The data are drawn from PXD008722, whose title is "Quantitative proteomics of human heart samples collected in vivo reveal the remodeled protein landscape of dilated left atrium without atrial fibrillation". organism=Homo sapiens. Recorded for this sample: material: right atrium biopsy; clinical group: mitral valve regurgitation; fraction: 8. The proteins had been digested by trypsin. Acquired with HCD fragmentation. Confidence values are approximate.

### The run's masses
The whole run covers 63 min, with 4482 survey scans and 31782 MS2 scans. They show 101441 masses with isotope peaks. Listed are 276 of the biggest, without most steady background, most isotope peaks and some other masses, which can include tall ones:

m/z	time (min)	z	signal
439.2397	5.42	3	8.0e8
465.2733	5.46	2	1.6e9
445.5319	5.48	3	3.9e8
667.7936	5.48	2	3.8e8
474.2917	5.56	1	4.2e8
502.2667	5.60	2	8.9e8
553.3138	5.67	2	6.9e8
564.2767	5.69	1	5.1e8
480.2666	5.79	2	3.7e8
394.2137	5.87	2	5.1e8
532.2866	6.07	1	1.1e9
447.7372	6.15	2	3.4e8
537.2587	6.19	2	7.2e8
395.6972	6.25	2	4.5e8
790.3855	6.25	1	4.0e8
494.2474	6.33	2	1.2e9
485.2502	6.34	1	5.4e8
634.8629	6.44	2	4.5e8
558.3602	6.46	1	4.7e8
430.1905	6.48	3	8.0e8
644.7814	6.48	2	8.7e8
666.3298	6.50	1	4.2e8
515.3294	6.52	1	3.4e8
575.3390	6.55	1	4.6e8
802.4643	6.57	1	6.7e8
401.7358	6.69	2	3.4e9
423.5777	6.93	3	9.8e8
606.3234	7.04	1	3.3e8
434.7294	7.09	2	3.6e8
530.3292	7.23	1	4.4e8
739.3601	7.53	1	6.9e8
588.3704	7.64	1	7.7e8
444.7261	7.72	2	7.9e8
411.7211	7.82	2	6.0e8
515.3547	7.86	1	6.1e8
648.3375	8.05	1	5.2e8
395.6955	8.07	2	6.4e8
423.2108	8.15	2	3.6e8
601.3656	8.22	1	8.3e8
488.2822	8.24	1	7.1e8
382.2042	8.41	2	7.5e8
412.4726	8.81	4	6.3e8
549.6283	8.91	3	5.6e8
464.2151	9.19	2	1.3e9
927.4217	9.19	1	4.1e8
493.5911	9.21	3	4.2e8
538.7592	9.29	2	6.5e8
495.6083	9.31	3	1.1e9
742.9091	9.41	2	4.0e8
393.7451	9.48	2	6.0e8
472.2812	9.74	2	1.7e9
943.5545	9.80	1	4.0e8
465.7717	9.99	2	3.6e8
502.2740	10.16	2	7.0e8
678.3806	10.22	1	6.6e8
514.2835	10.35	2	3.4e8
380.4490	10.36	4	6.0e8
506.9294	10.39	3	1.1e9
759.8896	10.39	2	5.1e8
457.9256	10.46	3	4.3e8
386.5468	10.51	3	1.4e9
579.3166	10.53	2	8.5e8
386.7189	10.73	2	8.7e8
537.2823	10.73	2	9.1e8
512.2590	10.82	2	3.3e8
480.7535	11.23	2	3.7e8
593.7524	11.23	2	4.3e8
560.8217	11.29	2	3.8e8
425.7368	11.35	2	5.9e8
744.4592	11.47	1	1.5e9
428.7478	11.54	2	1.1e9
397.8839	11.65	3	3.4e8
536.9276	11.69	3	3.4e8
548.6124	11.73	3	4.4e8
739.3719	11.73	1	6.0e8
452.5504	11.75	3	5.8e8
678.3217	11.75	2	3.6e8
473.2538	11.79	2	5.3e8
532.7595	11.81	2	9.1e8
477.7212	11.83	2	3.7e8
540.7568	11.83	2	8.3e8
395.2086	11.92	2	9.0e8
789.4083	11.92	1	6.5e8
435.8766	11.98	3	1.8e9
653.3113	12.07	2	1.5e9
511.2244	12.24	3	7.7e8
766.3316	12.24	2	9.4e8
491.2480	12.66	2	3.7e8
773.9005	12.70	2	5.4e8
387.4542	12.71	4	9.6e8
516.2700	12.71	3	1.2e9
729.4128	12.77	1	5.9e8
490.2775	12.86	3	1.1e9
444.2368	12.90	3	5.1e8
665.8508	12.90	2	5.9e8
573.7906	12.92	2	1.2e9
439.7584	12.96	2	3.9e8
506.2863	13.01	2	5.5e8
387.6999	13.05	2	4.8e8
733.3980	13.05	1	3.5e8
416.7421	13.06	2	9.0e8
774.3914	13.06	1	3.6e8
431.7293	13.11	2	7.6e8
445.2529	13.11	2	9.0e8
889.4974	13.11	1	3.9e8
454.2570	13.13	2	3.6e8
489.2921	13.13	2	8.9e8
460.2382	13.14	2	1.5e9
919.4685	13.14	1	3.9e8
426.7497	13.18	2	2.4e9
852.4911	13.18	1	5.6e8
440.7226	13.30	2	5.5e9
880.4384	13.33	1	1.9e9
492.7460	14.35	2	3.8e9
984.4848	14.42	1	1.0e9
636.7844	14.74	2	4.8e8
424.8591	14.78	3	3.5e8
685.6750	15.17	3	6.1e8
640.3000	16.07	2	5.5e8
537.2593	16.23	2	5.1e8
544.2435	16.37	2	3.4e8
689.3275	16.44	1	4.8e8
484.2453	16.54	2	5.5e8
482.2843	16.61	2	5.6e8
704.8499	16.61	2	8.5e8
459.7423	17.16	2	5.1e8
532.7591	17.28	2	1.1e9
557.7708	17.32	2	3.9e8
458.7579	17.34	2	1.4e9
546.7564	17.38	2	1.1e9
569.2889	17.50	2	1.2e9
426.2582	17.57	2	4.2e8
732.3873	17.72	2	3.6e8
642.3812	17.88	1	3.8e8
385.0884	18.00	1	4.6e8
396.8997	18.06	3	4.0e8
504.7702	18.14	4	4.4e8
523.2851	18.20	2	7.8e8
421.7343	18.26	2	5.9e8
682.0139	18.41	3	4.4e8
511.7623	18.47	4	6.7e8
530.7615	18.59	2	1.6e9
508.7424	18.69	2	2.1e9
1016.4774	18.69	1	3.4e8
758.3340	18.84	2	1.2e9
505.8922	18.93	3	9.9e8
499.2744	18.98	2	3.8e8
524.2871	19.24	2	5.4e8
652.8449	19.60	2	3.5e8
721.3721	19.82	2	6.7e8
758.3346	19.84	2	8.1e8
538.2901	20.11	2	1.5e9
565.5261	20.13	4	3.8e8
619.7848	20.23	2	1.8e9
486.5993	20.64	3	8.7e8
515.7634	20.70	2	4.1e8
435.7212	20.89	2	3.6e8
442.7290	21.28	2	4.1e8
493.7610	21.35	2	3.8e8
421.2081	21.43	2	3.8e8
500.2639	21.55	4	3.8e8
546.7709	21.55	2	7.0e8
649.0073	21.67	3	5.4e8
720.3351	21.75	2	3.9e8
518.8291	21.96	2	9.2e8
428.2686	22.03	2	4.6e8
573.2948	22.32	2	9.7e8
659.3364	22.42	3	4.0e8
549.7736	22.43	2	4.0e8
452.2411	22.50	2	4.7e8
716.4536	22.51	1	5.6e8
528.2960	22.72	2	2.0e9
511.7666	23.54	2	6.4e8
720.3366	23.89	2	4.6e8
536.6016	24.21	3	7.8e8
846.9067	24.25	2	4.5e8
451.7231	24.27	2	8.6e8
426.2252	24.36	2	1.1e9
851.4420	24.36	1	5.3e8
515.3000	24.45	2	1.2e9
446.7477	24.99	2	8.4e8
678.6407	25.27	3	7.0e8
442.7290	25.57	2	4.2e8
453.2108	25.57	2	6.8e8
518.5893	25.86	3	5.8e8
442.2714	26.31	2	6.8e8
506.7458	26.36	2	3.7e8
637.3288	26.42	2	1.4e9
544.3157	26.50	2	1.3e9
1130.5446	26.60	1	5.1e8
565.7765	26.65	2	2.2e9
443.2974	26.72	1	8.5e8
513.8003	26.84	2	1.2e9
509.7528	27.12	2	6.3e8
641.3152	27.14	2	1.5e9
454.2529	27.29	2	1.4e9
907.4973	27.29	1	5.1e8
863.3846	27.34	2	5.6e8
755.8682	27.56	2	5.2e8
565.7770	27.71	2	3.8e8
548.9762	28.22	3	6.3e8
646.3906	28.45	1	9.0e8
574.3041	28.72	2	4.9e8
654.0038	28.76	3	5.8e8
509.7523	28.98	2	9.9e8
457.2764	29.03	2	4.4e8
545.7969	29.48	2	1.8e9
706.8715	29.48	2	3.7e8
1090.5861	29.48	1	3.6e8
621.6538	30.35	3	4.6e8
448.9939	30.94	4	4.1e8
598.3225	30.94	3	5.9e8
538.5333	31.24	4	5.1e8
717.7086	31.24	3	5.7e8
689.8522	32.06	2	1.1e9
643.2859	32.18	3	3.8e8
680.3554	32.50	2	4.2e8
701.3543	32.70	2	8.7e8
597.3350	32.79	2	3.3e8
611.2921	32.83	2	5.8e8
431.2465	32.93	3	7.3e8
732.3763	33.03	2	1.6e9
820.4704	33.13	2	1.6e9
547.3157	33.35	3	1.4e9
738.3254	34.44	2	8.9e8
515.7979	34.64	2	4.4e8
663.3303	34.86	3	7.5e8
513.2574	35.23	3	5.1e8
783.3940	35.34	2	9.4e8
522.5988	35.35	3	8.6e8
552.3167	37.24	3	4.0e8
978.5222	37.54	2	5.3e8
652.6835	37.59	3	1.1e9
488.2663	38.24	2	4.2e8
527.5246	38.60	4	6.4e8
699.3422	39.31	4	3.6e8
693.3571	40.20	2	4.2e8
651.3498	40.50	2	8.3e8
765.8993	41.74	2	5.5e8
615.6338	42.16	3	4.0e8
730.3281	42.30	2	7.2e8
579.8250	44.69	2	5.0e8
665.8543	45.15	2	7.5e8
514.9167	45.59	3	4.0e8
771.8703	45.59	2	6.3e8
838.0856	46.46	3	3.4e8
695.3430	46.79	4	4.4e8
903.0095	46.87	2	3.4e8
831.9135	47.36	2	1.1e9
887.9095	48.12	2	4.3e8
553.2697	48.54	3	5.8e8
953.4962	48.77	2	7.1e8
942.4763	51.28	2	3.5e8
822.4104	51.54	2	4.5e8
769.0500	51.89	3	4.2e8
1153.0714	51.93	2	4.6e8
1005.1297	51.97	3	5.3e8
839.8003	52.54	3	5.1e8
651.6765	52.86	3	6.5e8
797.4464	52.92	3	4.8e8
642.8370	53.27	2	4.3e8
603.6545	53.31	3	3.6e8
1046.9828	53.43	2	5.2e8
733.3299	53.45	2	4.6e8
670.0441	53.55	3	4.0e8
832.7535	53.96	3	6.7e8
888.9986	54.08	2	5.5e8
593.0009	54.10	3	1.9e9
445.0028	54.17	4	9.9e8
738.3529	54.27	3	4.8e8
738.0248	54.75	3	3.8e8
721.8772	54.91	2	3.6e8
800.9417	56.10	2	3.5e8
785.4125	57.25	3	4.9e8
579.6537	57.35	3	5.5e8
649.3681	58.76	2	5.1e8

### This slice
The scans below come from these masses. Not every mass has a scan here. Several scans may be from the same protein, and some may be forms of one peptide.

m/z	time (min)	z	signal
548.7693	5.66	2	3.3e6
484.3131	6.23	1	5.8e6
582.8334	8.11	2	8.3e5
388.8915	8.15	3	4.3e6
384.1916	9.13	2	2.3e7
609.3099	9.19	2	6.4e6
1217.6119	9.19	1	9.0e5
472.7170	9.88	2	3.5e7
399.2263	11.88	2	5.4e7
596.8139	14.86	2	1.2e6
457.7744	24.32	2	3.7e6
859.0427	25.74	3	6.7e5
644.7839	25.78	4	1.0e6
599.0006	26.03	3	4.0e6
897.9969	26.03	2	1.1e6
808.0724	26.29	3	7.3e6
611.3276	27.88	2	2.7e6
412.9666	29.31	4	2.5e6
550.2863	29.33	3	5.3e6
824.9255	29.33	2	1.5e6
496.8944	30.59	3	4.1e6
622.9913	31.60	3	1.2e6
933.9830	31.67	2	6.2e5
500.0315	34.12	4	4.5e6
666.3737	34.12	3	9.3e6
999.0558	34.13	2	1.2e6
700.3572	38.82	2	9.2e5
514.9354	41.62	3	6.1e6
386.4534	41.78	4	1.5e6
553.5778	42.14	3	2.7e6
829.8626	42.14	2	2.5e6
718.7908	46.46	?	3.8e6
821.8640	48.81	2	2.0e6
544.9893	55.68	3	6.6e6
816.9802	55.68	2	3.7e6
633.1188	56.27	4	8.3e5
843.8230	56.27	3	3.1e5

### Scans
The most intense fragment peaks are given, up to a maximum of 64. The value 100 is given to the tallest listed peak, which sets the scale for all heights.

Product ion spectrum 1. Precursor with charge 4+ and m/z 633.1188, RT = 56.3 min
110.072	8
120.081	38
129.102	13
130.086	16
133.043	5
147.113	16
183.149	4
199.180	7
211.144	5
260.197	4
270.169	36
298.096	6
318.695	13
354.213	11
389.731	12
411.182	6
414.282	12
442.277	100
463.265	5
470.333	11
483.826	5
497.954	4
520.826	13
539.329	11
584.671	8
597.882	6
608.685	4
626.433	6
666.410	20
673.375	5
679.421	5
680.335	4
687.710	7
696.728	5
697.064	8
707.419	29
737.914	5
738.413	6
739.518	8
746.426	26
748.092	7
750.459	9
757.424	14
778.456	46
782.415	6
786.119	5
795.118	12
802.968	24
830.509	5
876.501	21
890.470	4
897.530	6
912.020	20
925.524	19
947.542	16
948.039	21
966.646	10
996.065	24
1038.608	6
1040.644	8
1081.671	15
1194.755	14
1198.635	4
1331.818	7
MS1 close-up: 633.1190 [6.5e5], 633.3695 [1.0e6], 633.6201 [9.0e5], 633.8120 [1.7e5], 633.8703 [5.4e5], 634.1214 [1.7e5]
Peaks accounted for: 147.11 [y1] | 260.20 [y2] | 470.33 [y4] | 626.43 [y5] | 739.52 [y6] | 966.65 [y8] | 483.83 [y8^2] | 1081.67 [y9] | 1194.76 [y10] | 597.88 [y10^2] | 1331.82 [y11] | 666.41 [y11^2] | 746.43 [y12^2] | 497.95 [y12^3] | 802.97 [y13^2] | 876.50 [y14^2] | 584.67 [y14^3] | 912.02 [y15^2] | 947.54 [y16^2] | 996.07 [y17^2] | 696.73 [y18^3] | 442.28 [b4] | 539.33 [b5] | 270.17 [b5^2] | 318.70 [b6^2] | 707.42 [b7] | 354.21 [b7^2] | 778.46 [b8] | 389.73 [b8^2] | 925.52 [b9] | 463.27 [b9^2] | 1038.61 [b10] | 1198.64 [b11] | 782.42 [b14^2] | 757.42 [b20^3] | 795.12 [b21^3] | 129.10 [y1-H2O] | 130.09 [y1-NH3] | 737.91 [y12-NH3^2] | 414.28 [a4] | 679.42 [a7] | 750.46 [a8] | 897.53 [a9] | 183.15 [int(PL-CO)] | 211.14 [int(PL)] | 298.10 [int(C(cam)H)] | 411.18 [int(LC(cam)H)] | 110.07 [imm(H)] | 120.08 [imm(F)] | 133.04 [imm(C(cam))] | 697.06 [y18^3+i] | 738.41 [y12-NH3^2+i] | 948.04 [y16^2+i]
Candidates, best first:
- RLTAPPAAFLC(cam)HLDNLLRPLLK 0.99
Protein: Non-homologous end-joining factor 1 (NHEJ1, Q9H9Q4)

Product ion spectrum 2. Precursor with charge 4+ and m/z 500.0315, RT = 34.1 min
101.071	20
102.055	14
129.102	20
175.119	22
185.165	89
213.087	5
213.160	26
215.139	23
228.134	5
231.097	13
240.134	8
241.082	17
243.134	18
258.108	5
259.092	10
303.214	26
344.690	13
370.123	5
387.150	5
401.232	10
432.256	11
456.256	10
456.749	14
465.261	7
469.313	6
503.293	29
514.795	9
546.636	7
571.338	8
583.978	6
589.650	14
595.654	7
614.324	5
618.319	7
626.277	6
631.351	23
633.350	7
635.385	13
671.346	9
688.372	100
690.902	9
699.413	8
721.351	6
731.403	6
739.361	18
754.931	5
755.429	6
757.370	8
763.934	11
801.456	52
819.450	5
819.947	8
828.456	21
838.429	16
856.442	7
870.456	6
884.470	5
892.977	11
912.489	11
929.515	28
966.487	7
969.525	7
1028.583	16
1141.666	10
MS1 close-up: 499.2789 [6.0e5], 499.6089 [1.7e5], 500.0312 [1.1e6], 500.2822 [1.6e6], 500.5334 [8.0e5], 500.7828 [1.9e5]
Peaks accounted for: 175.12 [y1] | 303.21 [y2] | 432.26 [y3] | 503.29 [y4] | 631.35 [y5] | 688.37 [y6] | 344.69 [y6^2] | 801.46 [y7] | 401.23 [y7^2] | 929.52 [y8] | 465.26 [y8^2] | 1028.58 [y9] | 514.80 [y9^2] | 1141.67 [y10] | 571.34 [y10^2] | 635.39 [y11^2] | 699.41 [y12^2] | 763.93 [y13^2] | 828.46 [y14^2] | 892.98 [y15^2] | 595.65 [y15^3] | 633.35 [y16^3] | 213.16 [b2] | 856.44 [b7] | 969.53 [b8] | 614.32 [y5-NH3] | 671.35 [y6-NH3] | 912.49 [y8-NH3] | 456.26 [y8-H2O^2] | 456.75 [y8-NH3^2] | 690.90 [y12-NH3^2] | 754.93 [y13-H2O^2] | 755.43 [y13-NH3^2] | 819.45 [y14-H2O^2] | 819.95 [y14-NH3^2] | 884.47 [y15-NH3^2] | 838.43 [b7-H2O] | 185.17 [a2] | 215.14 [int(LE-CO)] | 228.13 [int(VQ)] | 231.10 [int(EE-CO)] | 241.08 [int(EE-H2O)] | 243.13 [int(LE)] | 258.11 [int(EQ)] | 259.09 [int(EE)] | 387.15 [int(EEQ)] | 469.31 [int(QKLV)] | 101.07 [imm(Q)] | 102.06 [imm(E)]
Candidates, best first:
- VLEEEQKLVQLGQAEKR 0.99
Protein: Ubiquinone biosynthesis protein COQ9, mitochondrial (COQ9, O75208)

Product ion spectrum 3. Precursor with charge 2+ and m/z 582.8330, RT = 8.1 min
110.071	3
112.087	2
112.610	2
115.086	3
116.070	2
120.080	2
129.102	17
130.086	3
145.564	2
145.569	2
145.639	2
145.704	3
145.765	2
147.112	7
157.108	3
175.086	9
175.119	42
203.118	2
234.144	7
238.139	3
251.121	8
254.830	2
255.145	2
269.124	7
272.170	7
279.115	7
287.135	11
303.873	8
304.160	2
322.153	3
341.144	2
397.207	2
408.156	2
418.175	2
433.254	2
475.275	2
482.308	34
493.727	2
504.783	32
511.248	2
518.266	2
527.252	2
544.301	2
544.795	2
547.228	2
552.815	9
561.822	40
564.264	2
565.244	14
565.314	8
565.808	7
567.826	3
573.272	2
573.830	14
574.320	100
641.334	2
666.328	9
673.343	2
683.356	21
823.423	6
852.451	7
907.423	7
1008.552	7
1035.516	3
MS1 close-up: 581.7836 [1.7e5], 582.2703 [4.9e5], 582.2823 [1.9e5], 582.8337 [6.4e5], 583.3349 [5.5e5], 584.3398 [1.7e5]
Peaks accounted for: 175.12 [y1] | 272.17 [y2] | 482.31 [y4] | 852.45 [y8] | 1008.55 [y9] | 504.78 [y9^2] | 683.36 [b6] | 157.11 [y1-H2O] | 255.15 [y2-NH3] | 666.33 [b6-NH3] | 573.83 [prec-H2O^2] | 574.32 [prec-NH3^2] | 112.09 [imm(R-NH3)]
Candidates, best first:
- RRGSPEPLPR 0.95
Protein: PGC-1 and ERR-induced regulator in muscle protein 1 (PERM1, Q5SV97)

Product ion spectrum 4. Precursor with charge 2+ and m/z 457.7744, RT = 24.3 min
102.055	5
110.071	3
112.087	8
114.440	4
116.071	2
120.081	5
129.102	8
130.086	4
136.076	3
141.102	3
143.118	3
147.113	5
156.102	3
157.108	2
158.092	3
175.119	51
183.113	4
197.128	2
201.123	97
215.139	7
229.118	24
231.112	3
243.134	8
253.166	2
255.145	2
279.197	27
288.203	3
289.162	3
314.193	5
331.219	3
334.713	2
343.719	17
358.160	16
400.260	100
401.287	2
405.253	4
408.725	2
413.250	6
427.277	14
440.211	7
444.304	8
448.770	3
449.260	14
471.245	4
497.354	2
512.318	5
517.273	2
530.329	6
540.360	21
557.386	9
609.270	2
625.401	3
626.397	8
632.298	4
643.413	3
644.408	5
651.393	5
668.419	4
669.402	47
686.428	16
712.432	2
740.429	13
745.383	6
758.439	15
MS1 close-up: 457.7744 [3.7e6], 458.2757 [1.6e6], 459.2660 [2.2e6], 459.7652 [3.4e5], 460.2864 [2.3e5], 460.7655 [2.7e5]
Peaks accounted for: 175.12 [y1] | 331.22 [y2] | 444.30 [y3] | 557.39 [y4] | 279.20 [y4^2] | 686.43 [y5] | 343.72 [y5^2] | 400.26 [y6^2] | 229.12 [b2] | 358.16 [b3] | 471.25 [b4] | 740.43 [b6] | 157.11 [y1-H2O] | 158.09 [y1-NH3] | 314.19 [y2-NH3] | 427.28 [y3-NH3] | 540.36 [y4-NH3] | 668.42 [y5-H2O] | 669.40 [y5-NH3] | 334.71 [y5-H2O^2] | 201.12 [a2] | 712.43 [a6] | 448.77 [prec-H2O^2] | 449.26 [prec-NH3^2] | 215.14 [int(IE-CO)] | 243.13 [int(IE)] | 512.32 [int(EILR)] | 102.06 [imm(E)] | 112.09 [imm(R-NH3)]
Candidates, best first:
- DIEILRR 0.99
Protein: Rho-associated protein kinase 1 (ROCK1, Q13464)

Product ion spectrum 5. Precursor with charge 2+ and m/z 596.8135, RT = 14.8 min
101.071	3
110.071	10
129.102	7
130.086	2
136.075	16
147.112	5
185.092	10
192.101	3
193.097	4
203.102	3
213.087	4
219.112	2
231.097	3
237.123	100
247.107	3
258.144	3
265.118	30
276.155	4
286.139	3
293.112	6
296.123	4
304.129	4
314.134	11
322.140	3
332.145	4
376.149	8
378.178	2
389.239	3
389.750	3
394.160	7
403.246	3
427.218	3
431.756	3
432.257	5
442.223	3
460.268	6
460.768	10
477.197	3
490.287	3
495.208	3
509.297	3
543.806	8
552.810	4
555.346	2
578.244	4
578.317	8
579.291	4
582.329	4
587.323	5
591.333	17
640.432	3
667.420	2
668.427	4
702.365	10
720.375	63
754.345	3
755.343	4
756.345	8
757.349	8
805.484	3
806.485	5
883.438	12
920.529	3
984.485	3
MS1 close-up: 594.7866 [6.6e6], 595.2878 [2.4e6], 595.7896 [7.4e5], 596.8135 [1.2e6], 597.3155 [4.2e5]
Peaks accounted for: -
Candidates, best first: no reliable match

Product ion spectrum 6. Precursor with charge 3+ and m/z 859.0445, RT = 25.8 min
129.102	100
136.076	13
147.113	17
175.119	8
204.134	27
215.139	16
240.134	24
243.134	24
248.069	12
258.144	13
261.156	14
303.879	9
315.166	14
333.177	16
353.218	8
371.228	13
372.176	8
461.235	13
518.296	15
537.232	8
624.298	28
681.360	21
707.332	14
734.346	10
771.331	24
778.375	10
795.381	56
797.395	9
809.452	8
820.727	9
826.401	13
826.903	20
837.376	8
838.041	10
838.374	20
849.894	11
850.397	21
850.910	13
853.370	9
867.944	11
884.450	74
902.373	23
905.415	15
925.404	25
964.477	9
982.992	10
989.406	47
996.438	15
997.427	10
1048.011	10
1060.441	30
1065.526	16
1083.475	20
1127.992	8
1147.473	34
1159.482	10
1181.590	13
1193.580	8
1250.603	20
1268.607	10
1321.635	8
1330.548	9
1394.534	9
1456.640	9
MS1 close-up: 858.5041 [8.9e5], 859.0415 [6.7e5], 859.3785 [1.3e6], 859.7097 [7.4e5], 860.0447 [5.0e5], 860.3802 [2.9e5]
Peaks accounted for: 147.11 [y1] | 204.13 [y2] | 333.18 [y3] | 461.24 [y4] | 624.30 [y5] | 771.33 [y6] | 902.37 [y7] | 989.41 [y8] | 1060.44 [y9] | 1147.47 [y10] | 1394.53 [y12] | 1159.48 [y20^2] | 258.14 [b2] | 371.23 [b3] | 518.30 [b4] | 681.36 [b5] | 809.45 [b6] | 1181.59 [b10] | 1268.61 [b11] | 837.38 [b15^2] | 129.10 [y1-H2O] | 315.17 [y3-H2O] | 707.33 [y6-CH4SO] | 838.37 [y7-CH4SO] | 925.40 [y8-CH4SO] | 996.44 [y9-CH4SO] | 1083.48 [y10-CH4SO] | 240.13 [b2-H2O] | 353.22 [b3-H2O] | 1250.60 [b11-H2O] | 853.37 [prec-NH3^3] | 215.14 [int(EL-CO)] | 243.13 [int(EL)] | 248.07 [int(SC(cam))] | 136.08 [imm(Y)]
Candidates, best first:
- KELFYKADGESC(cam)SASMM(ox)YQEGK 0.95
Protein: Antithrombin-III (SERPINC1, P01008)

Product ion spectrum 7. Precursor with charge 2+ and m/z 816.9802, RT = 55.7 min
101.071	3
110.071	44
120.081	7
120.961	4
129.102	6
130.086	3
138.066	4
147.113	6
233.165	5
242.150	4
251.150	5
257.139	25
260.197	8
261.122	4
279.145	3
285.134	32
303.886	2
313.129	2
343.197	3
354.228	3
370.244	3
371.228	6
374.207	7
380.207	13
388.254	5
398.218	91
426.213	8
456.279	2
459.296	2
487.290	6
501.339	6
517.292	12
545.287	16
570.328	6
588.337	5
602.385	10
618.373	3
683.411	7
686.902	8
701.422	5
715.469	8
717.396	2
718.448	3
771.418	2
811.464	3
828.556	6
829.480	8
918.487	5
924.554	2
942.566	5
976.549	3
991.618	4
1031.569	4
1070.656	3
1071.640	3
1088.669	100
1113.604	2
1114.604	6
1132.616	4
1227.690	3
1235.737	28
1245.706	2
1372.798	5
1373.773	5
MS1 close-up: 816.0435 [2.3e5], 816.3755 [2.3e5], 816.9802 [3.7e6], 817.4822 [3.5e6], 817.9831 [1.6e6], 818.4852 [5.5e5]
Peaks accounted for: 147.11 [y1] | 260.20 [y2] | 388.25 [y3] | 501.34 [y4] | 602.39 [y5] | 715.47 [y6] | 828.56 [y7] | 991.62 [y8] | 1088.67 [y9] | 1235.74 [y10] | 618.37 [y10^2] | 1372.80 [y11] | 686.90 [y11^2] | 398.22 [b3] | 545.29 [b4] | 918.49 [b7] | 1031.57 [b8] | 1132.62 [b9] | 1245.71 [b10] | 129.10 [y1-H2O] | 130.09 [y1-NH3] | 370.24 [y3-H2O] | 371.23 [y3-NH3] | 1070.66 [y9-H2O] | 1071.64 [y9-NH3] | 380.21 [b3-H2O] | 1114.60 [b9-H2O] | 1227.69 [b10-H2O] | 233.17 [a2] | 517.29 [a4] | 242.15 [int(LQ)] | 251.15 [int(LH)] | 257.14 [int(HF-CO)] | 261.12 [int(PY)] | 285.13 [int(HF)] | 343.20 [int(TLQ)] | 374.21 [int(PYL)] | 456.28 [int(LTLQ)] | 487.29 [int(PYLL)] | 588.34 [int(PYLLT)] | 701.42 [int(PYLLTL)] | 101.07 [imm(Q)] | 110.07 [imm(H)] | 120.08 [imm(F)]
Candidates, best first:
- FLHFPYLLTLQLK 0.99
Protein: Ubiquitin carboxyl-terminal hydrolase 47 (USP47, Q96K76)

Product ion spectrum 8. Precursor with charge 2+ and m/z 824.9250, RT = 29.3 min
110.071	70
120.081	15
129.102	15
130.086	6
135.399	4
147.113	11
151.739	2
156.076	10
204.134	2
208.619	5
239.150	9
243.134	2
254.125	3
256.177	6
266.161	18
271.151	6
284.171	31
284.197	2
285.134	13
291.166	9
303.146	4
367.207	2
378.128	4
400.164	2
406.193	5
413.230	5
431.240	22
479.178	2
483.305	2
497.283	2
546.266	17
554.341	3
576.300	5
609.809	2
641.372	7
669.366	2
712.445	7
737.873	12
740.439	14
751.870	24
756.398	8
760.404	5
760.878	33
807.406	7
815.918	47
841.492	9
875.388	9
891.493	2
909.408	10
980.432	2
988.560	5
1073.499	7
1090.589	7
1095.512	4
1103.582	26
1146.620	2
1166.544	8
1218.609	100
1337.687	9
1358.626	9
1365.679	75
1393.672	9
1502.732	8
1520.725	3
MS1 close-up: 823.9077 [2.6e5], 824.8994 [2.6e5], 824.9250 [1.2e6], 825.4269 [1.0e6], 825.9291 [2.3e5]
Peaks accounted for: 147.11 [y1] | 284.17 [y2] | 431.24 [y3] | 546.27 [y4] | 909.41 [y7] | 1095.51 [y9] | 1166.54 [y10] | 1393.67 [y13] | 256.18 [b2] | 483.31 [b5] | 554.34 [b6] | 641.37 [b7] | 740.44 [b8] | 841.49 [b9] | 988.56 [b10] | 1103.58 [b11] | 1218.61 [b12] | 609.81 [b12^2] | 1365.68 [b13] | 1502.73 [b14] | 751.87 [b14^2] | 129.10 [y1-H2O] | 130.09 [y1-NH3] | 266.16 [y2-H2O] | 413.23 [y3-H2O] | 239.15 [b2-NH3] | 367.21 [b4-NH3] | 712.45 [a8] | 1337.69 [a13] | 815.92 [prec-H2O^2] | 285.13 [int(FH)] | 378.13 [int(FDD)] | 400.16 [int(DFH)] | 479.18 [int(TFDD)] | 110.07 [imm(H)] | 120.08 [imm(F)]
Candidates, best first:
- VRGAVASVTFDDFHK 0.99
Protein: Major vault protein (MVP, Q14764)

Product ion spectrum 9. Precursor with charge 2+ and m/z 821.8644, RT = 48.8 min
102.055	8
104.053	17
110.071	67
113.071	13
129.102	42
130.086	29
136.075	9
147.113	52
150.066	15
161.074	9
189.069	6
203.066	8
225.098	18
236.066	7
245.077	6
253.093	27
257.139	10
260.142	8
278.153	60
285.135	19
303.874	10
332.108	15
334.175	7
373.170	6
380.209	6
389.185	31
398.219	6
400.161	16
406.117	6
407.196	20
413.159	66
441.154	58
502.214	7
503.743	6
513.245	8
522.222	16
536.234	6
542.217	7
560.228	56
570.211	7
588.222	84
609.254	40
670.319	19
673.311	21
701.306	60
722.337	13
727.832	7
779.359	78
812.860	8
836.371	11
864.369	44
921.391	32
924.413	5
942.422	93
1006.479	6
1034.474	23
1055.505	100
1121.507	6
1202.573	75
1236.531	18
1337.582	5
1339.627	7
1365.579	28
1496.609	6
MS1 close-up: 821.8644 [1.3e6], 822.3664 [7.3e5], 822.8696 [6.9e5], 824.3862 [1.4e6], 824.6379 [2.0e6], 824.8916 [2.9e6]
Peaks accounted for: 147.11 [y1] | 278.15 [y2] | 407.20 [y3] | 522.22 [y4] | 609.25 [y5] | 722.34 [y6] | 779.36 [y7] | 942.42 [y8] | 1055.51 [y9] | 1202.57 [y10] | 1339.63 [y11] | 670.32 [y11^2] | 727.83 [y12^2] | 189.07 [b2] | 441.15 [b4] | 588.22 [b5] | 701.31 [b6] | 864.37 [b7] | 921.39 [b8] | 1034.47 [b9] | 1121.51 [b10] | 1236.53 [b11] | 1365.58 [b12] | 1496.61 [b13] | 129.10 [y1-H2O] | 130.09 [y1-NH3] | 260.14 [y2-H2O] | 389.19 [y3-H2O] | 924.41 [y8-H2O] | 570.21 [b5-H2O] | 161.07 [a2] | 413.16 [a4] | 560.23 [a5] | 673.31 [a6] | 836.37 [a7] | 1006.48 [a9] | 1337.58 [a12] | 812.86 [prec-H2O^2] | 203.07 [int(SD)] | 225.10 [int(DH-CO)] | 245.08 [int(DE)] | 253.09 [int(DH)] | 257.14 [int(HF-CO)] | 285.14 [int(HF)] | 332.11 [int(SDE)] | 334.18 [int(LYG)] | 373.17 [int(GLSD)] | 398.22 [int(HFL)] | 400.16 [int(DHF)] | 513.25 [int(DHFL)] | 102.06 [imm(E)] | 104.05 [imm(M)] | 110.07 [imm(H)] | 136.08 [imm(Y)]
Candidates, best first:
- GMDHFLYGLSDEMK 0.99
Protein: Presequence protease, mitochondrial (PITRM1, Q5JRX3)

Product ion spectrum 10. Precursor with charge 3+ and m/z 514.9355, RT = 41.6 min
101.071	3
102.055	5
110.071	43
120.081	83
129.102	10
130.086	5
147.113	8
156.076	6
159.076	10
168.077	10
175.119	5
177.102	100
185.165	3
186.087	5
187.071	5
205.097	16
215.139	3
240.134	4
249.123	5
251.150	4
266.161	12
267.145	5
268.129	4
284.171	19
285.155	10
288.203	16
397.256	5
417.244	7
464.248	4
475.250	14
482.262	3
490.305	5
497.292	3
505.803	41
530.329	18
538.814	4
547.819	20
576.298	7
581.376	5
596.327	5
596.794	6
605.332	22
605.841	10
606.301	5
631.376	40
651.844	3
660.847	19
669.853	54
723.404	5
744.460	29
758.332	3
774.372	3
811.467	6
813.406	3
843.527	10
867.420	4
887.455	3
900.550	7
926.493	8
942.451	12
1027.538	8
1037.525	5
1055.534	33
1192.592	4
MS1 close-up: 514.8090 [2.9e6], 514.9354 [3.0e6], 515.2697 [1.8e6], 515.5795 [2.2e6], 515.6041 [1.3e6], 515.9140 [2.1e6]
Peaks accounted for: 147.11 [y1] | 284.17 [y2] | 397.26 [y3] | 581.38 [y5] | 490.31 [y8^2] | 547.82 [y9^2] | 605.33 [y10^2] | 669.85 [y11^2] | 205.10 [b2] | 129.10 [y1-H2O] | 130.09 [y1-NH3] | 266.16 [y2-H2O] | 267.15 [y2-NH3] | 538.81 [y9-H2O^2] | 596.33 [y10-H2O^2] | 660.85 [y11-H2O^2] | 177.10 [a2] | 251.15 [int(LH)] | 102.06 [imm(E)] | 110.07 [imm(H)] | 120.08 [imm(F)]
Candidates, best first:
- GFEDDRIEALLHK 0.99
Protein: Presequence protease, mitochondrial (PITRM1, Q5JRX3)
Probably co-isolated: QGVLTLEIR, 2+, precursor 514.81. Ions: 175.12 [y1] | 186.09 [b2] | 285.16 [b3] | 288.20 [y2] | 417.24 [y3] | 530.33 [y4] | 631.38 [y5] | 744.46 [y6] | 843.53 [y7] | 900.55 [y8]

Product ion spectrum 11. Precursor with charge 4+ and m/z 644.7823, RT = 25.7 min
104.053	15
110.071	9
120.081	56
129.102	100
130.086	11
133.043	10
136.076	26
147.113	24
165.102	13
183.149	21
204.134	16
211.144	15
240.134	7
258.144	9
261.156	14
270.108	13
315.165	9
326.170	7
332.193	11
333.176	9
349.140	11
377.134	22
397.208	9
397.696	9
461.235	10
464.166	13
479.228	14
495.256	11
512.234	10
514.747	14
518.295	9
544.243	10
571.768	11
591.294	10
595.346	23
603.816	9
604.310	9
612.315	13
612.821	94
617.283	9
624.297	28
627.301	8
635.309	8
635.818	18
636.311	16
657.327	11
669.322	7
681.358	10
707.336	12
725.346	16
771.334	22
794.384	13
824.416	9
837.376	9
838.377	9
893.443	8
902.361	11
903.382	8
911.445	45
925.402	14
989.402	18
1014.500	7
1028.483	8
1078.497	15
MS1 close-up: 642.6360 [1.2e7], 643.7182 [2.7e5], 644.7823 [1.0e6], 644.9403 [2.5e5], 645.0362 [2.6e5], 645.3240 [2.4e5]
Peaks accounted for: 147.11 [y1] | 204.13 [y2] | 333.18 [y3] | 461.24 [y4] | 624.30 [y5] | 771.33 [y6] | 989.40 [y8] | 258.14 [b2] | 518.30 [b4] | 681.36 [b5] | 591.29 [b10^2] | 837.38 [b15^2] | 129.10 [y1-H2O] | 130.09 [y1-NH3] | 315.17 [y3-H2O] | 707.34 [y6-CH4SO] | 838.38 [y7-CH4SO] | 925.40 [y8-CH4SO] | 240.13 [b2-H2O] | 104.05 [imm(M)] | 120.08 [imm(F)] | 133.04 [imm(C(cam))] | 136.08 [imm(Y)]
Candidates, best first:
- KELFYKADGESC(cam)SASMM(ox)YQEGK selected as M+1 0.95
Protein: Antithrombin-III (SERPINC1, P01008)

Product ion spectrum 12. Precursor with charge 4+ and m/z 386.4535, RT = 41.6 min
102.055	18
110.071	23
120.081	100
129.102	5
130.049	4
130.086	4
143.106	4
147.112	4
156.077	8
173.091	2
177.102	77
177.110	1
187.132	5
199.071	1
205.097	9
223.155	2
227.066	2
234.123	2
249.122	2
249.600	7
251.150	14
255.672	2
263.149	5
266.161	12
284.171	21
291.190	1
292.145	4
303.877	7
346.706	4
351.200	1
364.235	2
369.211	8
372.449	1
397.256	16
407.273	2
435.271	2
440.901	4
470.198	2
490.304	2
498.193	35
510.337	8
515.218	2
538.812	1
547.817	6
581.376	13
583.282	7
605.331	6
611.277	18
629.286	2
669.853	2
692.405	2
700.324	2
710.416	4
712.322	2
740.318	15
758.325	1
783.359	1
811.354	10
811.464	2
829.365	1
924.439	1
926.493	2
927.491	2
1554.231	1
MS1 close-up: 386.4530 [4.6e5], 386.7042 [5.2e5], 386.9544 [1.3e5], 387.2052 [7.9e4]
Same neutral mass as scan 10, at another charge and at about the same time. The peaks in common include scan 10's y1, y2, y3, y5, y8^2, y9^2, y10^2 and y11^2.
Peaks accounted for: 147.11 [y1] | 284.17 [y2] | 397.26 [y3] | 510.34 [y4] | 255.67 [y4^2] | 581.38 [y5] | 291.19 [y5^2] | 710.42 [y6] | 490.30 [y8^2] | 547.82 [y9^2] | 605.33 [y10^2] | 669.85 [y11^2] | 205.10 [b2] | 129.10 [y1-H2O] | 130.09 [y1-NH3] | 266.16 [y2-H2O] | 692.41 [y6-H2O] | 346.71 [y6-H2O^2] | 538.81 [y9-H2O^2] | 177.10 [a2] | 223.16 [int(LH-CO)] | 251.15 [int(LH)] | 364.24 [int(LLH)] | 435.27 [int(ALLH)] | 102.06 [imm(E)] | 110.07 [imm(H)] | 120.08 [imm(F)]
Candidates, best first:
- GFEDDRIEALLHK 0.99
Protein: Presequence protease, mitochondrial (PITRM1, Q5JRX3)

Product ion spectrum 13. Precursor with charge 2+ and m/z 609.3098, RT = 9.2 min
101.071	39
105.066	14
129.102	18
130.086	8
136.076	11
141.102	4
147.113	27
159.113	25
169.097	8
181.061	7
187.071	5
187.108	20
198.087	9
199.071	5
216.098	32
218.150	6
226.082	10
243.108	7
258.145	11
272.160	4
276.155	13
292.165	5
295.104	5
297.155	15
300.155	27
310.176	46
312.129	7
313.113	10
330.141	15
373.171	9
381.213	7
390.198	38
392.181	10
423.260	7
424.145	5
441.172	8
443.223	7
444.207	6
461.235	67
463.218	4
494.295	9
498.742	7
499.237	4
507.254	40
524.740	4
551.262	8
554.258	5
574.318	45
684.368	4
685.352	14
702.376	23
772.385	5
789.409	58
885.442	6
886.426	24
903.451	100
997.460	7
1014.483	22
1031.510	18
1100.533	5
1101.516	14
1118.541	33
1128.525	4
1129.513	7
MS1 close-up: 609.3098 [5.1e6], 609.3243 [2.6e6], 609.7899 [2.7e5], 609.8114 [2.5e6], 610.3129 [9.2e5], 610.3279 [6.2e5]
Peaks accounted for: 147.11 [y1] | 276.16 [y2] | 390.20 [y3] | 461.24 [y4] | 574.32 [y5] | 702.38 [y6] | 789.41 [y7] | 903.45 [y8] | 1031.51 [y9] | 1118.54 [y10] | 187.11 [b2] | 129.10 [y1-H2O] | 130.09 [y1-NH3] | 258.15 [y2-H2O] | 373.17 [y3-NH3] | 443.22 [y4-H2O] | 444.21 [y4-NH3] | 684.37 [y6-H2O] | 685.35 [y6-NH3] | 772.39 [y7-NH3] | 885.44 [y8-H2O] | 886.43 [y8-NH3] | 1014.48 [y9-NH3] | 507.25 [y9-H2O^2] | 1100.53 [y10-H2O] | 1101.52 [y10-NH3] | 551.26 [y10-NH3^2] | 169.10 [b2-H2O] | 297.16 [b3-H2O] | 159.11 [a2] | 198.09 [int(SQ-H2O)] | 216.10 [int(SQ)] | 243.11 [int(QN)] | 312.13 [int(SQN-H2O)] | 330.14 [int(SQN)] | 101.07 [imm(Q)]
Candidates, best first:
- VSQNSQLANEK 0.99
Protein: Rho-associated protein kinase 1 (ROCK1, Q13464)

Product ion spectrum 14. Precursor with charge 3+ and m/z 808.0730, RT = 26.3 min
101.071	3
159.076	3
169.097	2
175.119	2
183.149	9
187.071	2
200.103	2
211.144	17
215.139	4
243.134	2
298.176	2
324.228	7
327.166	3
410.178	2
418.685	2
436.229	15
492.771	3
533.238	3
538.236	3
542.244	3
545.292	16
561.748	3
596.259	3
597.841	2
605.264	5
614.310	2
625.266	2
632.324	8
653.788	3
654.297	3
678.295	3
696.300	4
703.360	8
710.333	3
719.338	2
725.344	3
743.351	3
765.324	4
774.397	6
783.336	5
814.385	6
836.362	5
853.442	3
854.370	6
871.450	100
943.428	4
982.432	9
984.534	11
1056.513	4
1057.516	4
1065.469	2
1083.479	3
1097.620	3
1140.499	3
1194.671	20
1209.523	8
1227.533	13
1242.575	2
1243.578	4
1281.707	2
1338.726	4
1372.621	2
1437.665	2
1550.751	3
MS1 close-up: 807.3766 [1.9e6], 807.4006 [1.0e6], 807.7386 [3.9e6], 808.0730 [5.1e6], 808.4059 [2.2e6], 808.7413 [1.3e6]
Peaks accounted for: 545.29 [y5] | 632.32 [y6] | 703.36 [y7] | 774.40 [y8] | 871.45 [y9] | 436.23 [y9^2] | 984.53 [y10] | 492.77 [y10^2] | 1097.62 [y11] | 1194.67 [y12] | 597.84 [y12^2] | 1281.71 [y13] | 1338.73 [y14] | 410.18 [b5] | 538.24 [b7] | 625.27 [b8] | 696.30 [b9] | 783.34 [b10] | 854.37 [b11] | 982.43 [b12] | 1083.48 [b13] | 542.24 [b13^2] | 1140.50 [b14] | 1227.53 [b15] | 1437.67 [b17] | 719.34 [b17^2] | 1550.75 [b18] | 614.31 [y6-H2O] | 853.44 [y9-H2O] | 678.30 [b9-H2O] | 765.32 [b10-H2O] | 836.36 [b11-H2O] | 418.69 [b11-H2O^2] | 1065.47 [b13-H2O] | 533.24 [b13-H2O^2] | 561.75 [b14-H2O^2] | 1209.52 [b15-H2O] | 605.26 [b15-H2O^2] | 653.79 [b16-H2O^2] | 710.33 [b17-H2O^2] | 159.08 [int(TG)] | 169.10 [int(PA)] | 183.15 [int(PL-CO)] | 200.10 [int(AQ)] | 211.14 [int(PL)] | 298.18 [int(SPL)] | 324.23 [int(PLL)] | 327.17 [int(PAAS)] | 101.07 [imm(Q)]
Candidates, best first:
- GGGHTGASASAQTGSPLLPAASPETAK selected as M+1 0.99
Protein: PGC-1 and ERR-induced regulator in muscle protein 1 (PERM1, Q5SV97)

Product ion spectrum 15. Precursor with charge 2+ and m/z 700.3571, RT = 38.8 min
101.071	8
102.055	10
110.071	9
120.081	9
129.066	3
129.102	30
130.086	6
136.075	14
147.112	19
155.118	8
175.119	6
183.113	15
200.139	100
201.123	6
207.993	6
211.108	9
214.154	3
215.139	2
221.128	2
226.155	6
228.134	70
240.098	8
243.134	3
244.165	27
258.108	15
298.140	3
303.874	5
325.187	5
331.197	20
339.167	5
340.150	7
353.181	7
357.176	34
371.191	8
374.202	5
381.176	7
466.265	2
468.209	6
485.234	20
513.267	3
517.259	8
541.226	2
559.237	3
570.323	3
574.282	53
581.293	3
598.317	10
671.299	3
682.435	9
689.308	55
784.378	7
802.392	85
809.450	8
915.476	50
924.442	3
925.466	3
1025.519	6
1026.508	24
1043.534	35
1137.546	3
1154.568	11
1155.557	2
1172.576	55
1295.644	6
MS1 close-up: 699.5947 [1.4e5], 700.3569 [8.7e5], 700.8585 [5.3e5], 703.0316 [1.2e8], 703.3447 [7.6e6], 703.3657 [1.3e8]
Peaks accounted for: 147.11 [y1] | 244.17 [y2] | 331.20 [y3] | 517.26 [y5] | 574.28 [y6] | 689.31 [y7] | 802.39 [y8] | 915.48 [y9] | 1043.53 [y10] | 1172.58 [y11] | 228.13 [b2] | 357.18 [b3] | 485.23 [b4] | 598.32 [b5] | 129.10 [y1-H2O] | 130.09 [y1-NH3] | 226.16 [y2-H2O] | 671.30 [y7-H2O] | 784.38 [y8-H2O] | 1025.52 [y10-H2O] | 1026.51 [y10-NH3] | 513.27 [y10-H2O^2] | 1154.57 [y11-H2O] | 1155.56 [y11-NH3] | 211.11 [b2-NH3] | 339.17 [b3-H2O] | 340.15 [b3-NH3] | 468.21 [b4-NH3] | 581.29 [b5-NH3] | 200.14 [a2] | 570.32 [a5] | 215.14 [int(LE-CO)] | 240.10 [int(EQ-H2O)] | 243.13 [int(LE)] | 258.11 [int(EQ)] | 353.18 [int(LEQ-H2O)] | 371.19 [int(LEQ)] | 101.07 [imm(Q)] | 102.06 [imm(E)]
Candidates, best first:
- NLEQILN(deam)GGESPK 0.99
Protein: Striatin-3 (STRN3, Q13033)

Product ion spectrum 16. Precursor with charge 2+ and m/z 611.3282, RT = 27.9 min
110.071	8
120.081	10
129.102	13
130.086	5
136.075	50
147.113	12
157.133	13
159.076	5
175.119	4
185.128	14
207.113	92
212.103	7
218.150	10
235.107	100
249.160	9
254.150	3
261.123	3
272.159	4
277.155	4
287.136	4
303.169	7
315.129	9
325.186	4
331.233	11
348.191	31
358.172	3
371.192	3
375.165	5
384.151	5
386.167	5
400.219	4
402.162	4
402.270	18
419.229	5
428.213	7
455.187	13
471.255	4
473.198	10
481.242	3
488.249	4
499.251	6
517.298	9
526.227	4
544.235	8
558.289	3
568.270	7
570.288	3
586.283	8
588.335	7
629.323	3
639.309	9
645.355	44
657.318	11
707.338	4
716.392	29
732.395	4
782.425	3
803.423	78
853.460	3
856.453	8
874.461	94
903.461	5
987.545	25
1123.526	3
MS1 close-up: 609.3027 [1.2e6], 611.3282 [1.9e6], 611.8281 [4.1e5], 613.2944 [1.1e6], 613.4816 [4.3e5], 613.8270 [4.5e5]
Peaks accounted for: 147.11 [y1] | 218.15 [y2] | 331.23 [y3] | 402.27 [y4] | 517.30 [y5] | 588.34 [y6] | 645.36 [y7] | 716.39 [y8] | 803.42 [y9] | 874.46 [y10] | 987.55 [y11] | 235.11 [b2] | 348.19 [b3] | 419.23 [b4] | 129.10 [y1-H2O] | 130.09 [y1-NH3] | 856.45 [y10-H2O] | 488.25 [b5-H2O] | 207.11 [a2] | 157.13 [int(IA-CO)] | 159.08 [int(AS)] | 185.13 [int(IA)] | 249.16 [int(YI-CO)] | 254.15 [int(IAS-H2O)] | 272.16 [int(IAS)] | 277.16 [int(YI)] | 287.14 [int(ASAG)] | 315.13 [int(AGAD)] | 371.19 [int(ADAL)] | 136.08 [imm(Y)]
Candidates, best first:
- AYIASAGADALAK 0.99
Protein: Striatin-3 (STRN3, Q13033)

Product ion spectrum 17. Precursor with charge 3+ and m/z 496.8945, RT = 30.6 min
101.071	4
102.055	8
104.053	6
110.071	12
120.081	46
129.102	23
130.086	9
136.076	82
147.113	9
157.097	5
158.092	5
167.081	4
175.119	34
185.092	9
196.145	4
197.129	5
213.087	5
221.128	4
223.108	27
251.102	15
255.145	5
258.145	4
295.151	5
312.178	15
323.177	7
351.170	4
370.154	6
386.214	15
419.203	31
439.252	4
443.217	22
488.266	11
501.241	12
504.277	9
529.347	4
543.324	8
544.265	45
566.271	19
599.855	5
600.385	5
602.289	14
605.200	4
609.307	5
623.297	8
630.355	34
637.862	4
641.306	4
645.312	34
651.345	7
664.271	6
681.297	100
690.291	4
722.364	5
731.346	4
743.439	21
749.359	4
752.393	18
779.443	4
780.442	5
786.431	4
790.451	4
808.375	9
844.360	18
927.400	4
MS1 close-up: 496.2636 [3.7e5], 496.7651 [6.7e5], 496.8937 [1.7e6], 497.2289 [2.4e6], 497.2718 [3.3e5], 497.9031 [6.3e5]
Peaks accounted for: 175.12 [y1] | 312.18 [y2] | 443.22 [y3] | 544.27 [y4] | 645.31 [y5] | 808.38 [y6] | 419.20 [b3] | 566.27 [b4] | 681.30 [b5] | 844.36 [b6] | 158.09 [y1-NH3] | 295.15 [y2-NH3] | 664.27 [b5-NH3] | 927.40 [b7-H2O] | 370.15 [int(TMH)] | 104.05 [imm(M)] | 110.07 [imm(H)] | 120.08 [imm(F)] | 136.08 [imm(Y)]
Candidates, best first:
- RFDFDYTTMHR 0.99
Protein: Ubiquitin carboxyl-terminal hydrolase 47 (USP47, Q96K76)

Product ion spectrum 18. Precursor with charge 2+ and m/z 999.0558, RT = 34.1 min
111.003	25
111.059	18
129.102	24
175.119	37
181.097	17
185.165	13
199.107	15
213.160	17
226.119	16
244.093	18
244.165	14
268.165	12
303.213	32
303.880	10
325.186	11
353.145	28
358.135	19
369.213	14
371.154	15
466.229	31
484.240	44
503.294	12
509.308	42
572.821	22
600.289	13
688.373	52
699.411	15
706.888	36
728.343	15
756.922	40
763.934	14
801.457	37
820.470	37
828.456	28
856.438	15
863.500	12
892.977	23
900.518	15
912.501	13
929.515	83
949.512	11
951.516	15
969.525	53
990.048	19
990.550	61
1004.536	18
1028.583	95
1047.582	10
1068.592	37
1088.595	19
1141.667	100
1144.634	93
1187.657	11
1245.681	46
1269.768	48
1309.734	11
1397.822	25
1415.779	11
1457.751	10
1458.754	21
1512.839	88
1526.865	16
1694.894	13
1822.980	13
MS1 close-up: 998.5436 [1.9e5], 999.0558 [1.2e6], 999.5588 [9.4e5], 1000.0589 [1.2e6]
The same neutral mass as scan 2, in a different charge state and at about the same time. Shared peaks include that scan's y7, y8, y9, y10, y12^2, y13^2, y14^2 and y15^2.
Peaks accounted for: 175.12 [y1] | 303.21 [y2] | 503.29 [y4] | 688.37 [y6] | 801.46 [y7] | 929.52 [y8] | 1028.58 [y9] | 1141.67 [y10] | 1269.77 [y11] | 1397.82 [y12] | 699.41 [y12^2] | 1526.87 [y13] | 763.93 [y13^2] | 828.46 [y14^2] | 892.98 [y15^2] | 949.51 [y16^2] | 213.16 [b2] | 600.29 [b5] | 728.34 [b6] | 856.44 [b7] | 969.53 [b8] | 1068.59 [b9] | 1309.73 [b11] | 1694.89 [b15] | 1822.98 [b16] | 951.52 [b8-H2O] | 185.17 [a2] | 990.05 [prec-H2O^2]
Candidates, best first:
- VLEEEQKLVQLGQAEKR 0.99
Protein: Ubiquinone biosynthesis protein COQ9, mitochondrial (COQ9, O75208)

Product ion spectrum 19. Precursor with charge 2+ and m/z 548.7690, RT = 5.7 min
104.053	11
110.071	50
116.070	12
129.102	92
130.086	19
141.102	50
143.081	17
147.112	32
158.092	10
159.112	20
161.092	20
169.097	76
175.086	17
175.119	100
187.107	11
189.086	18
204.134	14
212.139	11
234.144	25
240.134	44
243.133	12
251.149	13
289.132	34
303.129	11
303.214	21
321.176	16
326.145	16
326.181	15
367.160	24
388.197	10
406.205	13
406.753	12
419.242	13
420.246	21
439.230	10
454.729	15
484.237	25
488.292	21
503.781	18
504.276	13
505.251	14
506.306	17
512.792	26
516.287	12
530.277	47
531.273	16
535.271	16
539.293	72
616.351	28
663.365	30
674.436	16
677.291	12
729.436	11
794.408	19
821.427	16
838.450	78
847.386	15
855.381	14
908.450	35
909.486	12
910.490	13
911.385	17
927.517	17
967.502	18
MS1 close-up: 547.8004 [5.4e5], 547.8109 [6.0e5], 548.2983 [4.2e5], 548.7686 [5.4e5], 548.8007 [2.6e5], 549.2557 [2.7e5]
Peaks accounted for: 147.11 [y1] | 234.14 [y2] | 321.18 [y3] | 420.25 [y4] | 535.27 [y5] | 663.37 [y6] | 794.41 [y7] | 908.45 [y8] | 454.73 [y8^2] | 505.25 [y9^2] | 189.09 [b2] | 303.13 [b3] | 677.29 [b6] | 129.10 [y1-H2O] | 130.09 [y1-NH3] | 161.09 [a2] | 104.05 [imm(M)]
Candidates, best first:
- STNMKDVSSK 0.99
Protein: Isoform 3 of Aspartyl/asparaginyl beta-hydroxylase (ASPH, Q12797-3)

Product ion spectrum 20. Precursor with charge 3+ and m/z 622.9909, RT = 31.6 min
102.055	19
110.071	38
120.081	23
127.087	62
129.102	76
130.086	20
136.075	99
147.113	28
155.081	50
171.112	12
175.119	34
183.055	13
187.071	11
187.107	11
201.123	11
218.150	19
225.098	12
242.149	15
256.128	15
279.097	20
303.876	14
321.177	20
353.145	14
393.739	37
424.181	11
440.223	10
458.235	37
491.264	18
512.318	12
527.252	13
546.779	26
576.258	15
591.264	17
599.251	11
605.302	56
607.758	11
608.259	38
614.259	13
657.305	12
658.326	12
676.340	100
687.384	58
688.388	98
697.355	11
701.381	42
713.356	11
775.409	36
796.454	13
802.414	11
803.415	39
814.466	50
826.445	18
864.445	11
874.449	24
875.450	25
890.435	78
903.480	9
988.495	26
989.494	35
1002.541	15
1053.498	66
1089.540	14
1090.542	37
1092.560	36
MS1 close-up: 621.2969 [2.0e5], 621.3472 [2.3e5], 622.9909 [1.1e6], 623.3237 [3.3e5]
Peaks accounted for: 147.11 [y1] | 321.18 [y3] | 458.24 [y4] | 605.30 [y5] | 676.34 [y6] | 775.41 [y7] | 890.44 [y8] | 1053.50 [y9] | 527.25 [y9^2] | 129.10 [b2^2] | 701.38 [b6] | 814.47 [b7] | 1092.56 [b9] | 546.78 [b9^2] | 130.09 [y1-NH3] | 440.22 [y4-H2O] | 658.33 [y6-H2O] | 796.45 [b7-H2O] | 171.11 [int(VA)] | 201.12 [int(SI)] | 225.10 [int(HS)] | 279.10 [int(YD)] | 102.06 [imm(E)] | 110.07 [imm(H)] | 120.08 [imm(F)] | 136.08 [imm(Y)]
Candidates, best first:
- KKLDESIYDVAFHSSK 0.99
Protein: Striatin-3 (STRN3, Q13033)

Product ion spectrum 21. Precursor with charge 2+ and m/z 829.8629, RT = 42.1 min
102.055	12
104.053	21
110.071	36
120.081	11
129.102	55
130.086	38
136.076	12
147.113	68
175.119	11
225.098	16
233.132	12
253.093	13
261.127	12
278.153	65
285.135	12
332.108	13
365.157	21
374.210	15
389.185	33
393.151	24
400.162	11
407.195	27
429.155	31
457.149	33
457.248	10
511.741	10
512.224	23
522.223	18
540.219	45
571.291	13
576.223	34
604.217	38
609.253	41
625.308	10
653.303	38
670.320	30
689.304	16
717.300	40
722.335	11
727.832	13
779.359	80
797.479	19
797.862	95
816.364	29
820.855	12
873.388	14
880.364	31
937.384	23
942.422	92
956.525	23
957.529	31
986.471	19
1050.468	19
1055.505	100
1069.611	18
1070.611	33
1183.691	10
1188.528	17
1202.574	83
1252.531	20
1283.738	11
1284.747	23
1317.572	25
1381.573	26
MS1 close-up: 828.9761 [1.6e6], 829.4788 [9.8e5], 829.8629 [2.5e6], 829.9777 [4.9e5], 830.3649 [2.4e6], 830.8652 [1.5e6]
Relative to scan 9, this peptide measures about 16.00 Da heavier. The peaks in common include that scan's y5, y6, y7, y8, y9, y10, y11^2 and y12^2. Shifted by that mass: scan 9's b4 to 457.15, b5 to 604.22, b6 to 717.30, b7 to 880.36, b8 to 937.38.
Peaks accounted for: 147.11 [y1] | 278.15 [y2] | 407.20 [y3] | 522.22 [y4] | 609.25 [y5] | 722.34 [y6] | 779.36 [y7] | 942.42 [y8] | 1055.51 [y9] | 1202.57 [y10] | 670.32 [y11^2] | 727.83 [y12^2] | 457.15 [b4] | 604.22 [b5] | 717.30 [b6] | 880.36 [b7] | 937.38 [b8] | 1050.47 [b9] | 1252.53 [b11] | 1381.57 [b12] | 129.10 [y1-H2O] | 130.09 [y1-NH3] | 261.13 [y2-NH3] | 389.19 [y3-H2O] | 393.15 [b4-CH4SO] | 540.22 [b5-CH4SO] | 653.30 [b6-CH4SO] | 816.36 [b7-CH4SO] | 873.39 [b8-CH4SO] | 986.47 [b9-CH4SO] | 1188.53 [b11-CH4SO] | 1317.57 [b12-CH4SO] | 429.16 [a4] | 576.22 [a5] | 689.30 [a6] | 797.86 [prec-CH4SO^2] | 820.86 [prec-H2O^2] | 225.10 [int(DH-CO)] | 253.09 [int(DH)] | 285.14 [int(HF)] | 332.11 [int(SDE)] | 400.16 [int(DHF)] | 102.06 [imm(E)] | 104.05 [imm(M)] | 110.07 [imm(H)] | 120.08 [imm(F)] | 136.08 [imm(Y)]
Candidates, best first:
- GM(ox)DHFLYGLSDEMK 0.99
Protein: Presequence protease, mitochondrial (PITRM1, Q5JRX3)

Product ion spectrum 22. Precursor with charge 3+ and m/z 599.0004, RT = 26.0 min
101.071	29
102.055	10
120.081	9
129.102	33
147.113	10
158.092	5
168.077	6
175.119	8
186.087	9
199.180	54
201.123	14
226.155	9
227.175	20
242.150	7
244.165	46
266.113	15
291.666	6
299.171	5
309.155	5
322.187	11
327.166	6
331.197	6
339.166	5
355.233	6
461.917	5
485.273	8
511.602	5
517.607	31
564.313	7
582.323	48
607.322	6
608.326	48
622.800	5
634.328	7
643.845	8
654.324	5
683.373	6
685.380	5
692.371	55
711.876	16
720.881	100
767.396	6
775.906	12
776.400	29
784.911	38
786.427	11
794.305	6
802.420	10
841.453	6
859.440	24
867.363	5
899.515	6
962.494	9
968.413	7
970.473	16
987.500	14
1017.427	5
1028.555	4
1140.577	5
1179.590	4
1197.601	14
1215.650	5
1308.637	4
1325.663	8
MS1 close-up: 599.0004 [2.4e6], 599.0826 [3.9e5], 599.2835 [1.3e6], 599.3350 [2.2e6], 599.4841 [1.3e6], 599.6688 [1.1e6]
Peaks accounted for: 147.11 [y1] | 244.17 [y2] | 331.20 [y3] | 485.27 [y5] | 582.32 [y6] | 291.67 [y6^2] | 962.49 [y10] | 1215.65 [y12] | 608.33 [y12^2] | 643.85 [y13^2] | 692.37 [y14^2] | 720.88 [y15^2] | 784.91 [y16^2] | 841.45 [y17^2] | 227.18 [b2] | 355.23 [b3] | 129.10 [y1-H2O] | 226.16 [y2-H2O] | 564.31 [y6-H2O] | 683.37 [y14-H2O^2] | 711.88 [y15-H2O^2] | 775.91 [y16-H2O^2] | 776.40 [y16-NH3^2] | 199.18 [a2] | 158.09 [int(QG-CO)] | 186.09 [int(QG)] | 242.15 [int(LQ)] | 299.17 [int(LQG)] | 339.17 [int(PPGS)] | 634.33 [int(PRPPGE)] | 101.07 [imm(Q)] | 102.06 [imm(E)]
Candidates, best first:
- LLQGPAPRPPGEPPGSPK 0.99
Protein: PGC-1 and ERR-induced regulator in muscle protein 1 (PERM1, Q5SV97)

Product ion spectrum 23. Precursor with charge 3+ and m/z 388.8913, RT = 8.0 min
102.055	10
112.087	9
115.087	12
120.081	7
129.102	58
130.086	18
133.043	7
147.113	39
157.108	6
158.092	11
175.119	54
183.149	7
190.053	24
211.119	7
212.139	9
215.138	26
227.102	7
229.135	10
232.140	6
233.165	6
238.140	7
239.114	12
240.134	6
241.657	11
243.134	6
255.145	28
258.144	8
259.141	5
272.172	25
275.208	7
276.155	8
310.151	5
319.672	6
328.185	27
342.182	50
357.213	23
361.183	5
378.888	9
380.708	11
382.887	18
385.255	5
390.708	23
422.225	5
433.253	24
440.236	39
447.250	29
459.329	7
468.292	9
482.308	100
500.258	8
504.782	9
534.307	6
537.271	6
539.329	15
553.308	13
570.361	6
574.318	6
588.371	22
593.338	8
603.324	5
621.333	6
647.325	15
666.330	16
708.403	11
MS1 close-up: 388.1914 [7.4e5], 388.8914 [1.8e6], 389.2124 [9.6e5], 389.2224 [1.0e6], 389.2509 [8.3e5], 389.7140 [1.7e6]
Same neutral mass as scan 3, in a different charge state and at about the same time. Recurring here: scan 3's y1, y2, y4 and y9^2.
Peaks accounted for: 175.12 [y1] | 272.17 [y2] | 385.26 [y3] | 482.31 [y4] | 241.66 [y4^2] | 708.40 [y6] | 504.78 [y9^2] | 157.11 [b2^2] | 229.14 [b4^2] | 342.18 [b6^2] | 390.71 [b7^2] | 447.25 [b8^2] | 158.09 [y1-NH3] | 255.15 [y2-NH3] | 593.34 [y5-H2O] | 440.24 [b4-NH3] | 666.33 [b6-NH3] | 382.89 [prec-H2O^3] | 227.10 [int(PE)] | 102.06 [imm(E)] | 112.09 [imm(R-NH3)]
Candidates, best first:
- RRGSPEPLPR 0.99
Protein: PGC-1 and ERR-induced regulator in muscle protein 1 (PERM1, Q5SV97)

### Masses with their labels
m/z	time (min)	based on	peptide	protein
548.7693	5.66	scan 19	STNMKDVSSK	ASPH
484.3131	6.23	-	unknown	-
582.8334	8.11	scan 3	RRGSPEPLPR	PERM1
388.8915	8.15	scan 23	RRGSPEPLPR	PERM1
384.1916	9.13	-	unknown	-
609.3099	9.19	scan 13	VSQNSQLANEK	ROCK1
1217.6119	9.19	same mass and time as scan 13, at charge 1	VSQNSQLANEK	ROCK1
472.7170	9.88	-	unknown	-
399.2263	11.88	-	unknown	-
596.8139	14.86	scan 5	unknown	-
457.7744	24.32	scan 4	DIEILRR	ROCK1
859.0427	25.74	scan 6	KELFYKADGESC(cam)SASMM(ox)YQEGK	SERPINC1
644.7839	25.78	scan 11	KELFYKADGESC(cam)SASMM(ox)YQEGK selected as M+1	SERPINC1
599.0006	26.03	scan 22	LLQGPAPRPPGEPPGSPK	PERM1
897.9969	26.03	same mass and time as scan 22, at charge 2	LLQGPAPRPPGEPPGSPK	PERM1
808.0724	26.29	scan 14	GGGHTGASASAQTGSPLLPAASPETAK selected as M+1	PERM1
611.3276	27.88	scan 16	AYIASAGADALAK	STRN3
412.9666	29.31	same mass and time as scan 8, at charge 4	VRGAVASVTFDDFHK	MVP
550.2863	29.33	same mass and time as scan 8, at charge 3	VRGAVASVTFDDFHK	MVP
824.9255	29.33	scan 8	VRGAVASVTFDDFHK	MVP
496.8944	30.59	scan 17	RFDFDYTTMHR	USP47
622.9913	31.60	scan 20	KKLDESIYDVAFHSSK	STRN3
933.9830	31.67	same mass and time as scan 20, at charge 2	KKLDESIYDVAFHSSK	STRN3
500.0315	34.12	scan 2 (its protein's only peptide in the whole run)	VLEEEQKLVQLGQAEKR	COQ9 (rests on one peptide)
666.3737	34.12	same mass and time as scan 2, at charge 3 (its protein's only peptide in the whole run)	VLEEEQKLVQLGQAEKR	COQ9 (rests on one peptide)
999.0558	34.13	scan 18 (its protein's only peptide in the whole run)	VLEEEQKLVQLGQAEKR	COQ9 (rests on one peptide)
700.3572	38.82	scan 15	NLEQILN(deam)GGESPK	STRN3
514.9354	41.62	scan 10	GFEDDRIEALLHK	PITRM1
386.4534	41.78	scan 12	GFEDDRIEALLHK	PITRM1
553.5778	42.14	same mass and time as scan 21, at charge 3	GM(ox)DHFLYGLSDEMK	PITRM1
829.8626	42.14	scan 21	GM(ox)DHFLYGLSDEMK	PITRM1
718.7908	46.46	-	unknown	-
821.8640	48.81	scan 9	GMDHFLYGLSDEMK	PITRM1
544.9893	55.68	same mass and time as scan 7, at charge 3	FLHFPYLLTLQLK	USP47
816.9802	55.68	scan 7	FLHFPYLLTLQLK	USP47
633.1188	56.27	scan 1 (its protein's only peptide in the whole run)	RLTAPPAAFLC(cam)HLDNLLRPLLK	NHEJ1 (rests on one peptide)
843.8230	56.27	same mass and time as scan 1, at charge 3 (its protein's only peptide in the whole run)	RLTAPPAAFLC(cam)HLDNLLRPLLK	NHEJ1 (rests on one peptide)

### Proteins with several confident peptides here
- Scans 3, 14, 22 and 23: 3 peptides of PGC-1 and ERR-induced regulator in muscle protein 1 (PERM1, Q5SV97). These scans cover residues 141-158, 192-218 and 630-639 of its 790 residues.
- Scans 4 and 13: 2 peptides of Rho-associated protein kinase 1 (ROCK1, Q13464). These scans cover residues 529-539 and 951-957 of its 1354 residues.
- Scans 7 and 17: 2 peptides of Ubiquitin carboxyl-terminal hydrolase 47 (USP47, Q96K76). These scans cover residues 379-402 of its 1375 residues.
- Scans 9, 10, 12 and 21: 2 peptides of Presequence protease, mitochondrial (PITRM1, Q5JRX3). These scans cover residues 419-431 and 973-986 of its 1037 residues.
- Scans 15, 16 and 20: 3 peptides of Striatin-3 (STRN3, Q13033). These scans cover residues 219-231 and 766-794 of its 797 residues.